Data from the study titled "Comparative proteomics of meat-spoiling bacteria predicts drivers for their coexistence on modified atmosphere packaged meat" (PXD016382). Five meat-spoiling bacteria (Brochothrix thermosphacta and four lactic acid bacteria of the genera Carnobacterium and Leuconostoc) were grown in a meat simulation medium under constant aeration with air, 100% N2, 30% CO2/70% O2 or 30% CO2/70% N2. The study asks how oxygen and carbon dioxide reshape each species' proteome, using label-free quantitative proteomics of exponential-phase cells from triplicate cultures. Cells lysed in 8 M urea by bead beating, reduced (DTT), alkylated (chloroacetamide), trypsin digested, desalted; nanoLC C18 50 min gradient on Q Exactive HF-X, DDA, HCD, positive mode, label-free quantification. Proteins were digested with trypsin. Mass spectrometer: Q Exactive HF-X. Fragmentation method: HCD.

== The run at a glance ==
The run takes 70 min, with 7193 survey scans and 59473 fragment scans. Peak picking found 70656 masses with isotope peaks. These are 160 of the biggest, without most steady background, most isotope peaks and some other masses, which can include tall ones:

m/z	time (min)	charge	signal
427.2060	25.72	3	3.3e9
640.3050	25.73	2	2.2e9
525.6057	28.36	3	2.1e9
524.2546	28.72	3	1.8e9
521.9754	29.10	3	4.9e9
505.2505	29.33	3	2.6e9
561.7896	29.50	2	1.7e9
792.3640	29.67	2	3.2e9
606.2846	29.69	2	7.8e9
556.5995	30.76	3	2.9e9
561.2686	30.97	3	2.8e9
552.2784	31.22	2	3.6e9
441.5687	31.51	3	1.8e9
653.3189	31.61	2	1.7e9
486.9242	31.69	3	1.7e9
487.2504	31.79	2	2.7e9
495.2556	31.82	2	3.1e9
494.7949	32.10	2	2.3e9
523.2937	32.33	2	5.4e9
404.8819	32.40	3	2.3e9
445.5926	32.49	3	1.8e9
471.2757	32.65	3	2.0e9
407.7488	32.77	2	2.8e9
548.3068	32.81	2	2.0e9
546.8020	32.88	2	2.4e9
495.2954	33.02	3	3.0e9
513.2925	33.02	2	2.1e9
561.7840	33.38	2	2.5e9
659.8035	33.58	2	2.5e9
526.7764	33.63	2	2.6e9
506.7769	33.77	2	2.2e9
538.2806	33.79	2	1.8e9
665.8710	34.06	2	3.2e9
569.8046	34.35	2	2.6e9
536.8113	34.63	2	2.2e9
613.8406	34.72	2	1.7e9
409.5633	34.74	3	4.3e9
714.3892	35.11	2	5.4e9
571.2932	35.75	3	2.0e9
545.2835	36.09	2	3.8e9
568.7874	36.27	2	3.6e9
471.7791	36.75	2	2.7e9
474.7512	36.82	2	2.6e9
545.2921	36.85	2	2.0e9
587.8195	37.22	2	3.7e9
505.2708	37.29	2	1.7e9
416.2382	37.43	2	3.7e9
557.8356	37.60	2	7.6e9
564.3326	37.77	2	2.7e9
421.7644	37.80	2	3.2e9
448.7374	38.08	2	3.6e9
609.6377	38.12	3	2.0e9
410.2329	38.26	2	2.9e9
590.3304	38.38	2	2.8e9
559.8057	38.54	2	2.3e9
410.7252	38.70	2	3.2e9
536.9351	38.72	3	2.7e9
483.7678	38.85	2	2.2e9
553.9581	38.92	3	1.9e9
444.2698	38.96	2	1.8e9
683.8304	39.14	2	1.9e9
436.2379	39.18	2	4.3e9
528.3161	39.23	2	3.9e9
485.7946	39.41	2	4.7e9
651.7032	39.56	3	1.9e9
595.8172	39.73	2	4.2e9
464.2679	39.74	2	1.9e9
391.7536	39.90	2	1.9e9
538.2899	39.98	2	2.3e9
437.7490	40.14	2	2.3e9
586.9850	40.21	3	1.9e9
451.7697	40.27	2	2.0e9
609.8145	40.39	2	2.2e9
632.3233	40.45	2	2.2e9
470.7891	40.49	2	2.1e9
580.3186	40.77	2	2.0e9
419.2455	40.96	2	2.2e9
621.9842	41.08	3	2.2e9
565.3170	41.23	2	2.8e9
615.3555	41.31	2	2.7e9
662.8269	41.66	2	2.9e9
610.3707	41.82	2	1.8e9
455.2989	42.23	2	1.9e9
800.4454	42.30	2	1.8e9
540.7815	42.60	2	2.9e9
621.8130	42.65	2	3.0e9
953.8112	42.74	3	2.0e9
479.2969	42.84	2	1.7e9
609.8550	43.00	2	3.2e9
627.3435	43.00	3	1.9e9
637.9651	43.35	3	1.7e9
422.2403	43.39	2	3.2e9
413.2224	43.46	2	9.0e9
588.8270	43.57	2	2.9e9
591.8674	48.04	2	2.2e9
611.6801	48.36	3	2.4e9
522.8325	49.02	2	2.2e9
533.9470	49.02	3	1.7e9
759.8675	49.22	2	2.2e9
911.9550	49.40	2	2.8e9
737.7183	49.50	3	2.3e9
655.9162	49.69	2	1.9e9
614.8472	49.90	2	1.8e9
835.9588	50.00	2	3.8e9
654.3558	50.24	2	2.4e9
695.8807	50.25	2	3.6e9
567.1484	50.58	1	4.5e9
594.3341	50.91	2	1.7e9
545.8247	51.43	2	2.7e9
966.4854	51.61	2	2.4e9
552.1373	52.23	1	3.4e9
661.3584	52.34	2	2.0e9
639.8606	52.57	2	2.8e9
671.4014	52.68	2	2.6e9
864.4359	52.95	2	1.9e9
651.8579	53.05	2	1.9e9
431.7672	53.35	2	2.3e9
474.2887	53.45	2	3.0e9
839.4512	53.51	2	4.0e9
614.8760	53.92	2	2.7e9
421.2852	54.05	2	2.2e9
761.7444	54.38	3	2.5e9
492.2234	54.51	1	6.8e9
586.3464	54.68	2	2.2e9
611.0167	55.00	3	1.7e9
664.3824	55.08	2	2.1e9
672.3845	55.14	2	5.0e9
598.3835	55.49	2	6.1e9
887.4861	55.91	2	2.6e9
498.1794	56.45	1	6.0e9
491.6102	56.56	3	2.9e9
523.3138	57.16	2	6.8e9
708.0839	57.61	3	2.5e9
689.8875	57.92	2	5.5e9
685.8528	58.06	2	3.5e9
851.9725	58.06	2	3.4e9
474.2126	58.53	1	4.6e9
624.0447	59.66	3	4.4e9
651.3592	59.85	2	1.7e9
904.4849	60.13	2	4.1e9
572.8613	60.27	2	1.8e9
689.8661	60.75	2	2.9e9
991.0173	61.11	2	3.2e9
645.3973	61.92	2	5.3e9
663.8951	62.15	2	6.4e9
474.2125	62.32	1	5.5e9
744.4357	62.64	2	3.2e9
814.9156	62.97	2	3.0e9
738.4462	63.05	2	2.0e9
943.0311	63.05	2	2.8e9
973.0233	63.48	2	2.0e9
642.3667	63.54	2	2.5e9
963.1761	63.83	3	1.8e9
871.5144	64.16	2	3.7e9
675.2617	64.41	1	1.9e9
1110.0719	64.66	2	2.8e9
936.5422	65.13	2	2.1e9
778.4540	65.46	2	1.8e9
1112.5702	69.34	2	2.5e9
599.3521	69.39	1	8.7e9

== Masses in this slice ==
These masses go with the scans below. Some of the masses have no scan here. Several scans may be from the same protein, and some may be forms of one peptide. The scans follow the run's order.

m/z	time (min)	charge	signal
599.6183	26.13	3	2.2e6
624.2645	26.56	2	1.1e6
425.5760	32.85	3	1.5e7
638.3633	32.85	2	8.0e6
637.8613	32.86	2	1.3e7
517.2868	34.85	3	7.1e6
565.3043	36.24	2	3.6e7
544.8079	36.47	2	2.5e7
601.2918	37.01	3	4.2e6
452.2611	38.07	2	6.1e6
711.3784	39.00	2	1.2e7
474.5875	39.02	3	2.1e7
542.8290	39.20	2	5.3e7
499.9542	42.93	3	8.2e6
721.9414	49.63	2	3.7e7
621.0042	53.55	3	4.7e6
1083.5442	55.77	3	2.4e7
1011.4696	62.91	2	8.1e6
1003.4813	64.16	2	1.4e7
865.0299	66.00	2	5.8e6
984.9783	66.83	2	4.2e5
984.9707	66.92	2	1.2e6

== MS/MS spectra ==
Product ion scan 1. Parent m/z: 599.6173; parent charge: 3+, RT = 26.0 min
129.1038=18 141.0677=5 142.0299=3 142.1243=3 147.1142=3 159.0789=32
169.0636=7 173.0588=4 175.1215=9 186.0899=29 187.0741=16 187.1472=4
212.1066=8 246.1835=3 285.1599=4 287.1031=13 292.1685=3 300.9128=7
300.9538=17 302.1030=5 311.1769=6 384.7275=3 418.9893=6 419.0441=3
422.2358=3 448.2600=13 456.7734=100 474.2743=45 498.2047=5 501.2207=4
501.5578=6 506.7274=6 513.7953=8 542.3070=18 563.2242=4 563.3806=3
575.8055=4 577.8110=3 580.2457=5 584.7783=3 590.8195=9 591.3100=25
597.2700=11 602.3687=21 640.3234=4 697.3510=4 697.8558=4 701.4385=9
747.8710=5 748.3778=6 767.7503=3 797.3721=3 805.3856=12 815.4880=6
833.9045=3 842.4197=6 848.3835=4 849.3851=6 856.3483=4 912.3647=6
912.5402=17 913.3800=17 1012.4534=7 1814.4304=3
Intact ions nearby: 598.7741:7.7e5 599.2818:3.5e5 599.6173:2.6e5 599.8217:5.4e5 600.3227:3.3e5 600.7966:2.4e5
Matched peaks: 147.1142 (y1), 246.1835 (y2), 474.2743 (y4), 575.8055 (y9^2), 640.3234 (y10^2), 697.3510 (y11^2), 747.8710 (y12^2), 805.3856 (y13^2), 187.0741 (b2), 302.1030 (b3), 597.2700 (b10^2), 129.1038 (y1-18), 842.4197 (y7-17), 169.0636 (b2-18), 159.0789 (a2), 697.8558 (y11^2+i), 748.3778 (y12^2+i)
Suggested sequence: DADTNEYKQQENNVK picked at isotope +1
Reliability: almost certain, 99%

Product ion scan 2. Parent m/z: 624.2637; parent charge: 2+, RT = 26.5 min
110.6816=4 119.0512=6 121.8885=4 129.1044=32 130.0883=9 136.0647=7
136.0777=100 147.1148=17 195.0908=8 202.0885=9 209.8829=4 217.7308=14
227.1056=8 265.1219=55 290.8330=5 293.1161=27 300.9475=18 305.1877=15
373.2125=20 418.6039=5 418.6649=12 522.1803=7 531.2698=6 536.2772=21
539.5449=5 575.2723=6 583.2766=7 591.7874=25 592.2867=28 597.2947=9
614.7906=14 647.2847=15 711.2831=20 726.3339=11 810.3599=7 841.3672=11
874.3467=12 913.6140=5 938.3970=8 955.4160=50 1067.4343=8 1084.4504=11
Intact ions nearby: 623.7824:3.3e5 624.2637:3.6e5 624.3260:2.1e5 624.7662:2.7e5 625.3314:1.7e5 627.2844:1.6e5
Matched peaks: 147.1148 (y1), 305.1877 (y3), 597.2947 (y5), 726.3339 (y6), 841.3672 (y7), 955.4160 (y8), 1084.4504 (y9), 293.1161 (b2), 522.1803 (b4), 129.1044 (y1-18), 130.0883 (y1-17), 938.3970 (y8-17), 1067.4343 (y9-17), 265.1219 (a2), 136.0777 (imm Y)
Suggested sequence: YENDEYESAK
Reliability: almost certain, 99%

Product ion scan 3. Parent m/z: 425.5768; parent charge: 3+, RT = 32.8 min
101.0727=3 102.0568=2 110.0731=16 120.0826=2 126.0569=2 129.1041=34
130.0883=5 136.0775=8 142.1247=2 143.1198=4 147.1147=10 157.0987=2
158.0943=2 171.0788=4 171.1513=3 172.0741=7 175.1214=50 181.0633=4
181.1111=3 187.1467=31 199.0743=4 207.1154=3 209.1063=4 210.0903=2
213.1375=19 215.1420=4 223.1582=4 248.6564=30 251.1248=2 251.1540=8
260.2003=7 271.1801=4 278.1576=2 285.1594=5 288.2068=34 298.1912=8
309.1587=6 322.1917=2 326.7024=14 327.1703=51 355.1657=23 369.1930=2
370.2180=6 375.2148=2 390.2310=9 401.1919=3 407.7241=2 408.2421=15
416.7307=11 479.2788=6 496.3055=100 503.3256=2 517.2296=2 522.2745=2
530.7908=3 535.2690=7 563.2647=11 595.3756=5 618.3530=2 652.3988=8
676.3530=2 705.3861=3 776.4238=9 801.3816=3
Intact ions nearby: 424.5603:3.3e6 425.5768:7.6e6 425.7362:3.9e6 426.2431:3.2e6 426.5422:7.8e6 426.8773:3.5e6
Matched peaks: 147.1147 (y1), 260.2003 (y2), 503.3256 (y4), 618.3530 (y5), 705.3861 (y6), 776.4238 (y7), 530.7908 (y10^2), 215.1420 (b2), 129.1041 (y1-18), 130.0883 (y1-17), 522.2745 (y10-17^2), 187.1467 (a2)
Suggested sequence: TINGIASDKDLK
Reliability: highly likely, 90%

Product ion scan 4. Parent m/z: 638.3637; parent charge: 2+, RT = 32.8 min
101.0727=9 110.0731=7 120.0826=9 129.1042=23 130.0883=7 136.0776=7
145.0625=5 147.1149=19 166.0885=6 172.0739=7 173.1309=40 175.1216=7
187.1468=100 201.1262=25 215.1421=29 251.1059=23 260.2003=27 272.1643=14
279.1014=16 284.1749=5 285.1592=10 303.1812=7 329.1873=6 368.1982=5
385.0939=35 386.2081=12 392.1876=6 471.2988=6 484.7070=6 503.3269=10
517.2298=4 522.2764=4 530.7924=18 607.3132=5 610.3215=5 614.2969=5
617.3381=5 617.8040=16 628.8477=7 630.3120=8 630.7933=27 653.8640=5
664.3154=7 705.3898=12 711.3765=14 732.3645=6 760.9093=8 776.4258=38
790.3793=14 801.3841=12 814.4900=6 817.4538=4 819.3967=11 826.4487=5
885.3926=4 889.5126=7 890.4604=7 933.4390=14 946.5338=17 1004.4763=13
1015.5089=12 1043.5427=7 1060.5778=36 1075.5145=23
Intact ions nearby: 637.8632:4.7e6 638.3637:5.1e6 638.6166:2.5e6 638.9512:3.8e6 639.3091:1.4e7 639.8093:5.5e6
Matched peaks: 147.1149 (y1), 260.2003 (y2), 503.3269 (y4), 705.3898 (y6), 776.4258 (y7), 889.5126 (y8), 946.5338 (y9), 1060.5778 (y10), 530.7924 (y10^2), 215.1421 (b2), 329.1873 (b3), 386.2081 (b4), 129.1042 (y1-18), 130.0883 (y1-17), 1043.5427 (y10-17), 522.2764 (y10-17^2), 368.1982 (b4-18), 187.1468 (a2), 172.0739 (int(NG)), 272.1643 (int(IAS)), 285.1592 (int(ING))
Suggested sequence: TINGIASDKDLK picked at isotope +1
Reliability: almost certain, 99%

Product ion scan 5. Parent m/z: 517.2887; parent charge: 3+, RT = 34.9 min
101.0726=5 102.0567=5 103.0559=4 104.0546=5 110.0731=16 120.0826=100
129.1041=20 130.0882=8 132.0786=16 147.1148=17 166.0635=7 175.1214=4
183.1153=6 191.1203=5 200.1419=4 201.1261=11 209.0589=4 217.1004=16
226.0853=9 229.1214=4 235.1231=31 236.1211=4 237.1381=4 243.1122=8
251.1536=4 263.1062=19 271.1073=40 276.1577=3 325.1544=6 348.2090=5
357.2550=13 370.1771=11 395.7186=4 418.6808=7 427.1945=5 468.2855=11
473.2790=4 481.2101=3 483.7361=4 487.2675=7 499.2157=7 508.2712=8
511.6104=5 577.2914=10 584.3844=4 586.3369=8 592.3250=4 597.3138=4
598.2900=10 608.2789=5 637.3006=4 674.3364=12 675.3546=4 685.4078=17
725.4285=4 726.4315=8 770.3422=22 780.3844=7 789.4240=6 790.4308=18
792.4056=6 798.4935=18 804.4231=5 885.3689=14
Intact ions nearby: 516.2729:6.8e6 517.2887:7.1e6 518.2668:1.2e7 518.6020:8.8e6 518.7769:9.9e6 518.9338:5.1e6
Matched peaks: 147.1148 (y1), 357.2550 (y3), 584.3844 (y5), 597.3138 (y10^2), 427.1945 (b7^2), 483.7361 (b8^2), 129.1041 (y1-18), 130.0882 (y1-17), 468.2855 (y4-17), 418.6808 (b7-17^2), 511.6104 (p-17^3), 101.0726 (imm Q), 102.0567 (imm E), 110.0731 (imm H)
Suggested sequence: KEVHEDDLVQPLK
Reliability: highly likely, 90%

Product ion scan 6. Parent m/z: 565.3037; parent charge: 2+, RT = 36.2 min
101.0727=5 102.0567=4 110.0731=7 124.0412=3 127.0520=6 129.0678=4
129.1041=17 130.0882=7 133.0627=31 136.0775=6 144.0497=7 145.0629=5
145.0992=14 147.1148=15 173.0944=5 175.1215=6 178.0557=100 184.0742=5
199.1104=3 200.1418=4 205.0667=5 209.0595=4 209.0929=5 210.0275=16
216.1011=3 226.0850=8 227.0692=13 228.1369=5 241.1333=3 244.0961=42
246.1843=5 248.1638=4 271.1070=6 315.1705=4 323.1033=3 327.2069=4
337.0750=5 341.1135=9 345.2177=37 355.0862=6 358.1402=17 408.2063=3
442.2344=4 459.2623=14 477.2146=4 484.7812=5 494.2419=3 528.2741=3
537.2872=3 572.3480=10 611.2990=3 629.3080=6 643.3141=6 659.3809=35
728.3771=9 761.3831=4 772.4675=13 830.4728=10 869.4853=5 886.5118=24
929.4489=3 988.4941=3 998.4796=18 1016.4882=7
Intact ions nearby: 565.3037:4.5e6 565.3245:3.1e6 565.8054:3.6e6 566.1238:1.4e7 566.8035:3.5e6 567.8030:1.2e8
Matched peaks: 147.1148 (y1), 248.1638 (y2), 345.2177 (y3), 459.2623 (y4), 572.3480 (y5), 659.3809 (y6), 772.4675 (y7), 886.5118 (y8), 244.0961 (b2), 358.1402 (b3), 129.1041 (y1-18), 130.0882 (y1-17), 327.2069 (y3-18), 442.2344 (y4-17), 869.4853 (y8-17), 226.0850 (b2-18), 227.0692 (b2-17), 341.1135 (b3-17), 216.1011 (a2), 199.1104 (int(PT)), 200.1418 (int(NL-28)), 228.1369 (int(NL)), 315.1705 (int(NLS)), 101.0727 (imm Q)
Suggested sequence: DQNLSLNPTK
Reliability: almost certain, 99%

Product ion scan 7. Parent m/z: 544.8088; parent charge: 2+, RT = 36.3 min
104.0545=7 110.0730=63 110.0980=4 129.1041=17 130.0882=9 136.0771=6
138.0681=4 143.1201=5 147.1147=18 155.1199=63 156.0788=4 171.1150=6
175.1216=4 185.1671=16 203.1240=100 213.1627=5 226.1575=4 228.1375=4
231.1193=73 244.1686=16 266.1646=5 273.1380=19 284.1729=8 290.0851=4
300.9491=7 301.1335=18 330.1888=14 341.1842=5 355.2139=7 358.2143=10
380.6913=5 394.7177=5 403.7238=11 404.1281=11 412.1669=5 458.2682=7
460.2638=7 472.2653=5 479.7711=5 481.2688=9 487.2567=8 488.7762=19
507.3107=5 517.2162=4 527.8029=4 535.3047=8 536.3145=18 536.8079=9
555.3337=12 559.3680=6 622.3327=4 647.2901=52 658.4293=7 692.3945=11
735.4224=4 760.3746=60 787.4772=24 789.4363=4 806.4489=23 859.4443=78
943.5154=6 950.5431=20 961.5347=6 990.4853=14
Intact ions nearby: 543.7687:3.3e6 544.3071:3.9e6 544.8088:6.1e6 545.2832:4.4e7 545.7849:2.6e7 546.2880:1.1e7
Matched peaks: 175.1216 (y1), 559.3680 (y5), 658.4293 (y6), 787.4772 (y7), 950.5431 (y8), 301.1335 (b2), 412.1669 (b3-18), 273.1380 (a2), 535.3047 (p-18^2), 110.0730 (imm H), 136.0771 (imm Y)
Suggested sequence: HYEVLIASR picked at isotope +1
Reliability: more likely than not, 75%

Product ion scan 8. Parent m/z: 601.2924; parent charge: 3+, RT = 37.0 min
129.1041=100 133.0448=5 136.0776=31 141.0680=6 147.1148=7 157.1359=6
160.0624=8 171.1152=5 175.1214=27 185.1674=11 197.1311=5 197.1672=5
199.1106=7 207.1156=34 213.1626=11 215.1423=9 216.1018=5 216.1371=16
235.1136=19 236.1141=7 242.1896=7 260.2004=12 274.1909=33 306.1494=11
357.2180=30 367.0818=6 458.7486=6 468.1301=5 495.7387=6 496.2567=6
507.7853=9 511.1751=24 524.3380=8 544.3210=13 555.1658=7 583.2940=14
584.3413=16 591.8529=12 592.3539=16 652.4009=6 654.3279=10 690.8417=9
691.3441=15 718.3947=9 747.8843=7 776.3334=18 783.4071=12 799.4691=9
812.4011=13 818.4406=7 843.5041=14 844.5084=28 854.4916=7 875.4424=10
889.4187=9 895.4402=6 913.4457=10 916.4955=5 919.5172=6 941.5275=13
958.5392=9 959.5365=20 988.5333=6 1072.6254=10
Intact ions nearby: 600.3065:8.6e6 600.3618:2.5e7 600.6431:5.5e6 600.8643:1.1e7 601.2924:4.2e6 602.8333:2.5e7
Matched peaks: 175.1214 (y1), 496.2567 (y4), 583.2940 (y5), 654.3279 (y6), 812.4011 (y8), 913.4457 (y9), 776.3334 (b7), 889.4187 (b8), 495.7387 (b9^2), 895.4402 (y9-18), 136.0776 (imm Y)
Suggested sequence: KGMDESQITGTASSYAR
Reliability: highly likely, 90%

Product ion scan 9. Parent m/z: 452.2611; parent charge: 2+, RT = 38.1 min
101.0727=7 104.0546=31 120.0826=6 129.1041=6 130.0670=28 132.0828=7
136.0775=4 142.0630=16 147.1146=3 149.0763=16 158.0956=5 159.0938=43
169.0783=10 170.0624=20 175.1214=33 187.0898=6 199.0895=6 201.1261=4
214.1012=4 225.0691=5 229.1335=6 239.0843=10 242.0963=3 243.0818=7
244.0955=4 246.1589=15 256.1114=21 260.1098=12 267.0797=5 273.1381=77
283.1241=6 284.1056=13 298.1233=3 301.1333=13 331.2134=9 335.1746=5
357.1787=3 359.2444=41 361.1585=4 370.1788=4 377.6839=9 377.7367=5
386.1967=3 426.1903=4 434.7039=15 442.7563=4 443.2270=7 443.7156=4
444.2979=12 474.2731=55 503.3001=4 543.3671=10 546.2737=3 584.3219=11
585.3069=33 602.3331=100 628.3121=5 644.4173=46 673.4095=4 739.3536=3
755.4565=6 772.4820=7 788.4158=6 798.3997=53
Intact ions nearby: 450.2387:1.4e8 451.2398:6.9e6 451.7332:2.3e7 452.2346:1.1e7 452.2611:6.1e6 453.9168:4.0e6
Matched peaks: 175.1214 (y1), 331.2134 (y3), 444.2979 (y4), 543.3671 (y5), 644.4173 (y6), 772.4820 (y7), 260.1098 (b2), 361.1585 (b3), 158.0956 (y1-17), 755.4565 (y7-17), 377.7367 (y7-18^2), 242.0963 (b2-18), 243.0818 (b2-17), 101.0727 (imm Q), 104.0546 (imm M)
Suggested sequence: MQTVIGVR
Reliability: highly likely, 90%
Apparently also in the isolation window: NWQDIAR (2+, m/z 451.73): 246.1589 (y2), 301.1333 (b2), 359.2444 (y3), 474.2731 (y4), 602.3331 (y5), 788.4158 (y6)

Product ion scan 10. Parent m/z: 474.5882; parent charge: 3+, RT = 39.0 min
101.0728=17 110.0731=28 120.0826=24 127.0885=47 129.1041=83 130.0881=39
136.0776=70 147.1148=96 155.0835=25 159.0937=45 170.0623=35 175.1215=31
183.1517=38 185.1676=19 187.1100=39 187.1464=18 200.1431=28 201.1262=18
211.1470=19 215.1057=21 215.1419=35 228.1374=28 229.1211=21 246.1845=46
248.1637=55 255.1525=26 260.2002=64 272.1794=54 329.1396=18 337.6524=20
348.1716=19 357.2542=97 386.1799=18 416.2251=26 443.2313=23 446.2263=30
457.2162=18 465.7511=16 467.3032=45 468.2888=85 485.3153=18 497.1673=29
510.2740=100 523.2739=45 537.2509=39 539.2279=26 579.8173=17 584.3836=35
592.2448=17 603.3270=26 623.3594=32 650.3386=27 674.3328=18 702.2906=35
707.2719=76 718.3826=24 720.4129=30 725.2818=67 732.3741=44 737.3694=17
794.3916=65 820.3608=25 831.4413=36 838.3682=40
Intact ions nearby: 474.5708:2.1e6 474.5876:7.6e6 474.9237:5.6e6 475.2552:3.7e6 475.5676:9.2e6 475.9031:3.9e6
Against scan 5, this peptide measures about 128.10 Da lighter. The peaks in common include scan 5's y1, y3 and y5.
Matched peaks: 147.1148 (y1), 260.2002 (y2), 357.2542 (y3), 485.3153 (y4), 584.3836 (y5), 229.1211 (b2), 725.2818 (b6), 838.3682 (b7), 129.1041 (y1-18), 130.0881 (y1-17), 467.3032 (y4-18), 468.2888 (y4-17), 348.1716 (b3-18), 592.2448 (b5-18), 707.2719 (b6-18), 820.3608 (b7-18), 201.1262 (a2), 497.1673 (int(HEDD)), 101.0728 (imm Q), 110.0731 (imm H)
Suggested sequence: EVHEDDLVQPLK
Reliability: almost certain, 99%

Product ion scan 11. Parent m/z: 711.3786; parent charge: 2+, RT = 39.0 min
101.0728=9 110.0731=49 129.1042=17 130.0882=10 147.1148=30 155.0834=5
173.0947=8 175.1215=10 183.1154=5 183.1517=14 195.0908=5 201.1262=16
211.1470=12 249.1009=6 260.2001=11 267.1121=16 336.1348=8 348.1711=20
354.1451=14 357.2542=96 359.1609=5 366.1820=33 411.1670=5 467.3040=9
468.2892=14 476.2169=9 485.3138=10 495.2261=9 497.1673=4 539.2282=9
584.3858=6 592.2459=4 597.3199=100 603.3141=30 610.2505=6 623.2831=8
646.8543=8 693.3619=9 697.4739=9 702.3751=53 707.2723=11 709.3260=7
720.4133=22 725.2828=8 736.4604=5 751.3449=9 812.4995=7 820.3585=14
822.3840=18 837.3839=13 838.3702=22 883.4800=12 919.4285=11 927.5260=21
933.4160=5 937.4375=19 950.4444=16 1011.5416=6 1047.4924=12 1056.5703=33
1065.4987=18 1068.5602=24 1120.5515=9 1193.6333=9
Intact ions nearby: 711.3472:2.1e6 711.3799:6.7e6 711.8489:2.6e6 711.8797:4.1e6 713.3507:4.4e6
Same neutral mass as scan 10, at another charge and at about the same time. The peaks in common include scan 10's b6, b7, y1, y2, y3, y4 and y5.
Matched peaks: 147.1148 (y1), 260.2001 (y2), 357.2542 (y3), 485.3138 (y4), 584.3858 (y5), 697.4739 (y6), 812.4995 (y7), 927.5260 (y8), 1056.5703 (y9), 1193.6333 (y10), 597.3199 (y10^2), 646.8543 (y11^2), 366.1820 (b3), 495.2261 (b4), 610.2505 (b5), 725.2828 (b6), 838.3702 (b7), 937.4375 (b8), 1065.4987 (b9), 129.1042 (y1-18), 130.0882 (y1-17), 467.3040 (y4-18), 468.2892 (y4-17), 348.1711 (b3-18), 592.2459 (b5-18), 707.2723 (b6-18), 820.3585 (b7-18), 919.4285 (b8-18), 1047.4924 (b9-18), 201.1262 (a2), 702.3751 (p-18^2), 183.1517 (int(PL-28)), 211.1470 (int(PL)), 249.1009 (int(HE-18)), 267.1121 (int(HE)), 497.1673 (int(HEDD)), 101.0728 (imm Q), 110.0731 (imm H)
Suggested sequence: EVHEDDLVQPLK
Reliability: almost certain, 99%
Apparently also in the isolation window: ATEGLQAQFGEDR (2+, m/z 711.35): 173.0947 (b2), 175.1215 (y1), 359.1609 (b4), 476.2169 (y4), 623.2831 (y5), 751.3449 (y6), 822.3840 (y7), 950.4444 (y8), 1120.5515 (y10)

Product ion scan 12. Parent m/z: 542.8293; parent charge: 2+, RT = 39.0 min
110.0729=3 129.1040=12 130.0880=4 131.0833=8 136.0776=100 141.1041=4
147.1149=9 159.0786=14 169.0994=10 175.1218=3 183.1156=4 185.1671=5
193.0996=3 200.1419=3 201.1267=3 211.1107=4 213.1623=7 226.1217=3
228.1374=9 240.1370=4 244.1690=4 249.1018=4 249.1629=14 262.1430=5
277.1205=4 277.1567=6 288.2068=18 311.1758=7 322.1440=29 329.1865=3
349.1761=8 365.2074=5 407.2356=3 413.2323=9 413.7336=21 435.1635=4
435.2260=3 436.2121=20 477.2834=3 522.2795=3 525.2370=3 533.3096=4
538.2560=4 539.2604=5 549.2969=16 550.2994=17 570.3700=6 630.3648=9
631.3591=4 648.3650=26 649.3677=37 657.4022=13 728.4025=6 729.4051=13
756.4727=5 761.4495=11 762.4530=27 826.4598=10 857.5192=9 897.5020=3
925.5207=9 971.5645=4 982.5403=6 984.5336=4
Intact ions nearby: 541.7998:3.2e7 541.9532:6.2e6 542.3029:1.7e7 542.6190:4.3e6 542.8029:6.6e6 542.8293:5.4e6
Matched peaks: 147.1149 (y1), 570.3700 (y5), 657.4022 (y6), 756.4727 (y7), 857.5192 (y8), 971.5645 (y9), 228.1374 (b2), 329.1865 (b3), 129.1040 (y1-18), 130.0880 (y1-17), 477.2834 (y9-18^2), 211.1107 (b2-17), 311.1758 (b3-18), 200.1419 (a2)
Suggested sequence: INTVSPNVLK
Reliability: highly likely, 90%
Apparently also in the isolation window: TGYIVISSDK (2+, m/z 541.80): 159.0786 (b2), 262.1430 (y2), 322.1440 (b3), 349.1761 (y3), 436.2121 (y4), 549.2969 (y5), 648.3650 (y6), 761.4495 (y7)

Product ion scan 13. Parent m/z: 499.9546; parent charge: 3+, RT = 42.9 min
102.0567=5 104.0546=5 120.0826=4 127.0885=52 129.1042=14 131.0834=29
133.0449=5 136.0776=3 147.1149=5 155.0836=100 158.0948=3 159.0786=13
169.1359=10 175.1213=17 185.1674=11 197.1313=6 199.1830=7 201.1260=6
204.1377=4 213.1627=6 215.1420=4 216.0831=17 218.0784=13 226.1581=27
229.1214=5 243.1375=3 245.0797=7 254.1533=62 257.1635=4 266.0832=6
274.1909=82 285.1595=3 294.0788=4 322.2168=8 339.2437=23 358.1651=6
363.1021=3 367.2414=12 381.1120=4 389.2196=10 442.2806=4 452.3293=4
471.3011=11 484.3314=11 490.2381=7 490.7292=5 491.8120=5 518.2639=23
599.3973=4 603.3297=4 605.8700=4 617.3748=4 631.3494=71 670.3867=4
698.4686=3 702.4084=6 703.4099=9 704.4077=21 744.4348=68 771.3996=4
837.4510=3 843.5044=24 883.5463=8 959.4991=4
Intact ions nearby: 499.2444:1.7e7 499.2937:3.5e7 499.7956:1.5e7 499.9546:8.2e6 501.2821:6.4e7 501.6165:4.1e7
Matched peaks: 147.1149 (y1), 131.0834 (y2^2), 471.3011 (y4), 599.3973 (y5), 698.4686 (y6), 883.5463 (y8), 442.2806 (y8^2), 491.8120 (y9^2), 605.8700 (y11^2), 670.3867 (y12^2), 159.0786 (b2), 129.1042 (y1-18), 102.0567 (imm E)
Suggested sequence: SAEDIVNAVKPLNK
Reliability: highly likely, 90%

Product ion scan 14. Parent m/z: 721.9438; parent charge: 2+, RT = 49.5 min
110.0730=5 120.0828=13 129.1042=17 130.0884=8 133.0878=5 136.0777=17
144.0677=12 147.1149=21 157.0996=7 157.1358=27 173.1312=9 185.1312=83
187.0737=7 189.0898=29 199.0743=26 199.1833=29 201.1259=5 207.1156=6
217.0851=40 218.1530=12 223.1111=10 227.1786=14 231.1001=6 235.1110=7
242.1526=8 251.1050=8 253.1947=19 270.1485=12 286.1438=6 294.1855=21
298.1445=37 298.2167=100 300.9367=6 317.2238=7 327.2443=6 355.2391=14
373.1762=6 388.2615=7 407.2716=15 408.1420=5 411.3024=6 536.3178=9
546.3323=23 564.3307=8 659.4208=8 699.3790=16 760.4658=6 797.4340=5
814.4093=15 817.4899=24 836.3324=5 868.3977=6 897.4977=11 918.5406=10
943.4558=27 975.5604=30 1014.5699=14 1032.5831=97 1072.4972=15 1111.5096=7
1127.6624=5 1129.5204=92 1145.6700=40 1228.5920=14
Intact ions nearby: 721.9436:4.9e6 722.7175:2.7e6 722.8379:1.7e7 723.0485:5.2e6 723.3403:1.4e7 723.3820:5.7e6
Matched peaks: 147.1149 (y1), 218.1530 (y2), 317.2238 (y3), 388.2615 (y4), 546.3323 (y6), 659.4208 (y7), 760.4658 (y8), 817.4899 (y9), 918.5406 (y10), 975.5604 (y11), 1032.5831 (y12), 1145.6700 (y13), 185.1312 (b2), 298.2167 (b3), 411.3024 (b4), 129.1042 (y1-18), 130.0884 (y1-17), 201.1259 (y2-17), 1014.5699 (y12-18), 1127.6624 (y13-18), 564.3307 (y13-18^2), 157.1358 (a2), 199.1833 (int(LI-28)), 227.1786 (int(LI)), 242.1526 (int(AVA))
Suggested sequence: ALIIGGTGTIGTAVAK
Reliability: almost certain, 99%
Apparently also in the isolation window: DTVGEEDYEIFK (2+, m/z 722.84): 217.0851 (b2), 294.1855 (y2), 373.1762 (b4), 407.2716 (y3), 536.3178 (y4), 699.3790 (y5), 814.4093 (y6), 943.4558 (y7), 1072.4972 (y8), 1129.5204 (y9), 1228.5920 (y10)

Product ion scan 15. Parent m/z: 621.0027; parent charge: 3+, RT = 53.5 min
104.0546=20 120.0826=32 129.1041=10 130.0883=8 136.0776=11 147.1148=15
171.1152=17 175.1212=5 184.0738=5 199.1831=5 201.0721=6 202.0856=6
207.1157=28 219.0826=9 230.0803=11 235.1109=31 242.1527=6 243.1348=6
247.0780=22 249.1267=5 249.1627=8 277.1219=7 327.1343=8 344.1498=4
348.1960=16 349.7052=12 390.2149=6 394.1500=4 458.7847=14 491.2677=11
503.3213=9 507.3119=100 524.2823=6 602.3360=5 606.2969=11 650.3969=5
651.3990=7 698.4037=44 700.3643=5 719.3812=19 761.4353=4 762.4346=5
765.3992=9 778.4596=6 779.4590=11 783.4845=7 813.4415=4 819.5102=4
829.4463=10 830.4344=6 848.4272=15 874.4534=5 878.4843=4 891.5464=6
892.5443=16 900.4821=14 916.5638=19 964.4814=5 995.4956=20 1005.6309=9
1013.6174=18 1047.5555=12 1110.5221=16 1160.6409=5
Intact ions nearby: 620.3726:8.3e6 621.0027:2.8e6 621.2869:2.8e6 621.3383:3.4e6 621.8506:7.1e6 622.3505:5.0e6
Matched peaks: no ion series assigned
Suggested sequence: not identified

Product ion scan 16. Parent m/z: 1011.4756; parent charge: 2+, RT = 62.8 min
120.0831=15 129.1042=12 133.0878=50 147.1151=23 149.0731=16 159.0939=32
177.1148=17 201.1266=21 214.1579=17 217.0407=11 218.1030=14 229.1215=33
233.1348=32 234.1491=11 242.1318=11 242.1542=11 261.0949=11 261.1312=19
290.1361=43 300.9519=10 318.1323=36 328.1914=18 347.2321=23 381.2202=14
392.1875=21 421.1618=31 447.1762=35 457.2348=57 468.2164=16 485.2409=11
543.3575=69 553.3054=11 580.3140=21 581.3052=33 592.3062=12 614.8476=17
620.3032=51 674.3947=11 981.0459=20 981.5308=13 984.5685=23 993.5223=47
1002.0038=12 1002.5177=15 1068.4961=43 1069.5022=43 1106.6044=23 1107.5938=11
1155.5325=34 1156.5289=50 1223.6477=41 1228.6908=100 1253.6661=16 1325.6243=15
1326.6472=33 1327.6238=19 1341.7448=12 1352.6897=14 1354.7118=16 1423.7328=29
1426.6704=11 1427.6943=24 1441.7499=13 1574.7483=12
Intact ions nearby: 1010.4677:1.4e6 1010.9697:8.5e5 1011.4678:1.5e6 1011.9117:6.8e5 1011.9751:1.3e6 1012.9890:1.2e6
Matched peaks: 147.1151 (y1), 347.2321 (y3), 543.3575 (y5), 674.3947 (y6), 993.5223 (y9), 1106.6044 (y10), 1253.6661 (y11), 1354.7118 (y12), 1441.7499 (y13), 261.1312 (b2), 421.1618 (b3), 129.1042 (y1-18), 1423.7328 (y13-18), 233.1348 (a2), 120.0831 (imm F)
Suggested sequence: M(ox)LC(cam)C(cam)STFLGDFMPVSIK
Reliability: almost certain, 99%
Apparently also in the isolation window: WMEFTGLSPEMMAQFSK (2+, m/z 1010.47): 234.1491 (y2), 318.1323 (b2), 381.2202 (y3), 447.1762 (b3), 580.3140 (y5), 1068.4961 (y9), 1155.5325 (y10)

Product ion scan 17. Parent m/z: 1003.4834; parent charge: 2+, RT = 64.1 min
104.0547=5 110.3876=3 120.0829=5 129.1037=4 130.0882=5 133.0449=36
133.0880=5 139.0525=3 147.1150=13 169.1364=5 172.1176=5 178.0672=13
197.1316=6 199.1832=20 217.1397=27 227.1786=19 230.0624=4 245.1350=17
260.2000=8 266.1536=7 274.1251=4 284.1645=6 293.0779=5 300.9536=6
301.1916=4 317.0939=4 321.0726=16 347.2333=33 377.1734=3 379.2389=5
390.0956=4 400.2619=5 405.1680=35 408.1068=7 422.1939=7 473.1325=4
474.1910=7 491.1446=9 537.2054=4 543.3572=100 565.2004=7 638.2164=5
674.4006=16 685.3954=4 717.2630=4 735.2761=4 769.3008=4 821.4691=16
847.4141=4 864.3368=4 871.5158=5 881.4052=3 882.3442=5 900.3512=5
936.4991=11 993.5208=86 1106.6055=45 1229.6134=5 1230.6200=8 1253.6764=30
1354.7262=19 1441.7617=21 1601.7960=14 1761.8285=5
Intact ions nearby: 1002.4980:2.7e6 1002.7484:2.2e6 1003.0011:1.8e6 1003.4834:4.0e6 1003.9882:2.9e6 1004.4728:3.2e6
Compared with scan 16, the neutral mass is about 15.98 Da lighter. Recurring here: that scan's y3, y5, y6, y9, y10, y11, y12 and y13. Shifted by that mass: that scan's b3 to 405.1680.
Matched peaks: 147.1150 (y1), 260.2000 (y2), 347.2333 (y3), 543.3572 (y5), 674.4006 (y6), 821.4691 (y7), 936.4991 (y8), 993.5208 (y9), 1106.6055 (y10), 1253.6764 (y11), 1354.7262 (y12), 1441.7617 (y13), 1601.7960 (y14), 1761.8285 (y15), 245.1350 (b2), 405.1680 (b3), 565.2004 (b4), 900.3512 (b7), 129.1037 (y1-18), 130.0882 (y1-17), 735.2761 (b6-18), 882.3442 (b7-18), 217.1397 (a2), 377.1734 (a3), 537.2054 (a4), 169.1364 (int(PV-28)), 197.1316 (int(PV)), 266.1536 (int(PVS-18)), 274.1251 (int(LC(cam))), 284.1645 (int(PVS)), 293.0779 (int(C(cam)C(cam)-28)), 321.0726 (int(C(cam)C(cam))), 390.0956 (int(C(cam)C(cam)S-18)), 408.1068 (int(C(cam)C(cam)S)), 104.0547 (imm M), 120.0829 (imm F), 133.0449 (imm C(cam))
Suggested sequence: MLC(cam)C(cam)STFLGDFMPVSIK
Reliability: almost certain, 99%

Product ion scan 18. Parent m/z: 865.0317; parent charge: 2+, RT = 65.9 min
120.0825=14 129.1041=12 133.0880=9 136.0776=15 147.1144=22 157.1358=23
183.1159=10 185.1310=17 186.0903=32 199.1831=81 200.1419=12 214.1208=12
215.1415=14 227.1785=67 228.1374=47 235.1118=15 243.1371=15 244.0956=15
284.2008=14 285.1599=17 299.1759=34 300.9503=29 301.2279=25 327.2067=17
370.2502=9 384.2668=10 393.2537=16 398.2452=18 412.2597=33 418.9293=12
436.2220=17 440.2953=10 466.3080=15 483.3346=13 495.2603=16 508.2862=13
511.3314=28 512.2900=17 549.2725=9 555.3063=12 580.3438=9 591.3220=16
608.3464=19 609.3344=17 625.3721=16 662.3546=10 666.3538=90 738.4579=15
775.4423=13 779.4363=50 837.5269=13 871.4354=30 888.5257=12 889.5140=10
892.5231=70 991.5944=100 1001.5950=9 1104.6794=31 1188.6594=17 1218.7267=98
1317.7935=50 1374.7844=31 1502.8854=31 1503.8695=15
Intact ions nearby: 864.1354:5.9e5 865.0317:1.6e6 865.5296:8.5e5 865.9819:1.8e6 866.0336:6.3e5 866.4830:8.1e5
Matched peaks: 147.1144 (y1), 393.2537 (y3), 508.2862 (y4), 609.3344 (y5), 666.3538 (y6), 779.4363 (y7), 892.5231 (y8), 991.5944 (y9), 1104.6794 (y10), 1218.7267 (y11), 1317.7935 (y12), 1502.8854 (y14), 227.1785 (b2), 284.2008 (b3), 412.2597 (b4), 511.3314 (b5), 625.3721 (b6), 738.4579 (b7), 837.5269 (b8), 129.1041 (y1-18), 591.3220 (y5-18), 608.3464 (b6-17), 199.1831 (a2), 384.2668 (a4), 483.3346 (a5), 186.0903 (int(GQ)), 200.1419 (int(QV-28)), 214.1208 (int(VN)), 228.1374 (int(QV)), 285.1599 (int(GQV)), 299.1759 (int(LGQ)), 327.2067 (int(VNI)), 398.2452 (int(LGQV)), 440.2953 (int(NIVL)), 120.0825 (imm F)
Suggested sequence: LLGQVNIVLLGTDFVK
Reliability: almost certain, 99%
Apparently also in the isolation window: ENLPFELILLEGSTR (2+, m/z 865.98): 244.0956 (b2), 549.2725 (y5), 662.3546 (y6), 775.4423 (y7), 888.5257 (y8), 1374.7844 (y12)

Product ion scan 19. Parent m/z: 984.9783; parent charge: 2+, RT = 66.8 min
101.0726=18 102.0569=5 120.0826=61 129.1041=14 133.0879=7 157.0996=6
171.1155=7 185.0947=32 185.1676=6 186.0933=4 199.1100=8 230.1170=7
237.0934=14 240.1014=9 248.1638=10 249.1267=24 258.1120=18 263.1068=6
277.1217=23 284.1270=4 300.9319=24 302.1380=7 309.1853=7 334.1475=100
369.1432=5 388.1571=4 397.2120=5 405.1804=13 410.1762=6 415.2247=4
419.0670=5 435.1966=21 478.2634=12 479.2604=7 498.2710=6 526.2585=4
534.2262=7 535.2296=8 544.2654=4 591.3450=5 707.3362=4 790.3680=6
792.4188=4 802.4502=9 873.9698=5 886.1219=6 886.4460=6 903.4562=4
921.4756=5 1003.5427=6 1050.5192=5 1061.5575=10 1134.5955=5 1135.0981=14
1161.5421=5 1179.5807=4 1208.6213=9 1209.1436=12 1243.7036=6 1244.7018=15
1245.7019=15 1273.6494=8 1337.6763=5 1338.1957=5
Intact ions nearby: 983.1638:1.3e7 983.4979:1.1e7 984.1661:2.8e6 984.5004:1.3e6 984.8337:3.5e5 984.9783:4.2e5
Matched peaks: 237.0934 (y2), 334.1475 (y3), 435.1966 (y4), 1161.5421 (y11), 302.1380 (b3), 415.2247 (b4), 544.2654 (b5), 707.3362 (b6), 921.4756 (b8), 1050.5192 (b9), 284.1270 (b3-18), 397.2120 (b4-18), 526.2585 (b5-18), 790.3680 (b7-18), 903.4562 (b8-18), 102.0569 (a1), 230.1170 (int(GAT))
Suggested sequence: ETALEYTLEELNGATPSM
Reliability: highly likely, 90%

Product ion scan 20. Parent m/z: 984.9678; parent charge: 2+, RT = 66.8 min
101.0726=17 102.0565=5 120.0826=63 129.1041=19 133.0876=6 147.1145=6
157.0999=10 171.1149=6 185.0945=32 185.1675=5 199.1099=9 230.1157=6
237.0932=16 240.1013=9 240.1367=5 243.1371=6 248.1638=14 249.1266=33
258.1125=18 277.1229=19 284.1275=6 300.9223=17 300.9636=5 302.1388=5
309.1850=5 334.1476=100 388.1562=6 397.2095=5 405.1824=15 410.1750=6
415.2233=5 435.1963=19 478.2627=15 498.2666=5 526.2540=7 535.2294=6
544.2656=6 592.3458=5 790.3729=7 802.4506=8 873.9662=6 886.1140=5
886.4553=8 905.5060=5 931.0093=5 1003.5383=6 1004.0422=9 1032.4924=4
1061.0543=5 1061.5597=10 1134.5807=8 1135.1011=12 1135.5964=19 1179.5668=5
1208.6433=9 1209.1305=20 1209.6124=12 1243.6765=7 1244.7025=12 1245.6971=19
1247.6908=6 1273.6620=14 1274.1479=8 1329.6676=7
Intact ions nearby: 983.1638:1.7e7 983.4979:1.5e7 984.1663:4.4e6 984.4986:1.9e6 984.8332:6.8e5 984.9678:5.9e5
The same precursor as scan 19 and at about the same time. The peaks in common include scan 19's b3, b4, b5, y2, y3 and y4.
Matched peaks: 237.0932 (y2), 334.1476 (y3), 435.1963 (y4), 302.1388 (b3), 415.2233 (b4), 544.2656 (b5), 1179.5668 (b10), 284.1275 (b3-18), 397.2095 (b4-18), 526.2540 (b5-18), 1032.4924 (b9-18), 102.0565 (a1), 230.1157 (int(GAT))
Suggested sequence: ETALEYTLEELNGATPSM
Reliability: highly likely, 90%

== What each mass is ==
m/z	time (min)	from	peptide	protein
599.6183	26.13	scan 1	DADTNEYKQQENNVK picked at isotope +1	ERF family protein (A0A4R9CKF2)
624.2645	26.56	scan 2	YENDEYESAK	Signal peptidase (A0A2R8A3B8)
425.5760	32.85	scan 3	TINGIASDKDLK	Signal peptidase (A0A2R8A3B8)
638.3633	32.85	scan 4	TINGIASDKDLK picked at isotope +1	Signal peptidase (A0A2R8A3B8)
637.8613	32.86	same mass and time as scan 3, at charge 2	TINGIASDKDLK	Signal peptidase (A0A2R8A3B8)
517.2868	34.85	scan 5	KEVHEDDLVQPLK	Signal peptidase (A0A2R8A3B8)
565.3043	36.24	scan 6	DQNLSLNPTK	Signal peptidase (A0A2R8A3B8)
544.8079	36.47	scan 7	HYEVLIASR picked at isotope +1 (uncertain)	Short chain dehydrogenase (A0A5F0MHU1), if the peptide is right
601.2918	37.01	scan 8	KGMDESQITGTASSYAR	ERF family protein (A0A4R9CKF2)
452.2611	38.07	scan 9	MQTVIGVR	Signal peptidase (A0A2R8A3B8)
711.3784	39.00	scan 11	EVHEDDLVQPLK	Signal peptidase (A0A2R8A3B8)
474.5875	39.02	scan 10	EVHEDDLVQPLK	Signal peptidase (A0A2R8A3B8)
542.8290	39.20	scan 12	INTVSPNVLK	Short chain dehydrogenase (A0A5F0MHU1)
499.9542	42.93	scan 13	SAEDIVNAVKPLNK	ERF family protein (A0A4R9CKF2)
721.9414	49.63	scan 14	ALIIGGTGTIGTAVAK	Short chain dehydrogenase (A0A5F0MHU1)
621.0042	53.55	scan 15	no label	-
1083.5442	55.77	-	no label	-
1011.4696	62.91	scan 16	M(ox)LC(cam)C(cam)STFLGDFMPVSIK	Signal peptidase (A0A2R8A3B8)
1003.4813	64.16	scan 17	MLC(cam)C(cam)STFLGDFMPVSIK	Signal peptidase (A0A2R8A3B8)
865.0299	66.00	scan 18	LLGQVNIVLLGTDFVK	Short chain dehydrogenase (A0A5F0MHU1)
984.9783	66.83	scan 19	ETALEYTLEELNGATPSM	Signal peptidase (A0A2R8A3B8)
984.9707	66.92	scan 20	ETALEYTLEELNGATPSM	Signal peptidase (A0A2R8A3B8)

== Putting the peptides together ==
- Scans 1, 8 and 13: 3 peptides of ERF family protein (MX635_08370, A0A4R9CKF2). These scans cover residues 34-47, 94-110 and 125-139 of its 220 residues.
- Scans 2, 3, 4, 5, 6, 9, 10, 11, 16, 17, 19 and 20: 8 peptides of Signal peptidase (CKN69_07365, A0A2R8A3B8). These scans cover residues 1-8, 49-73, 164-180, 184-193, 207-216 and 253-270 of its 270 residues.
- Scans 12, 14 and 18: 3 peptides of Short chain dehydrogenase (CKN69_00605, A0A5F0MHU1). These scans cover residues 4-19, 88-103 and 150-159 of its 200 residues. Scan 7 may belong here too.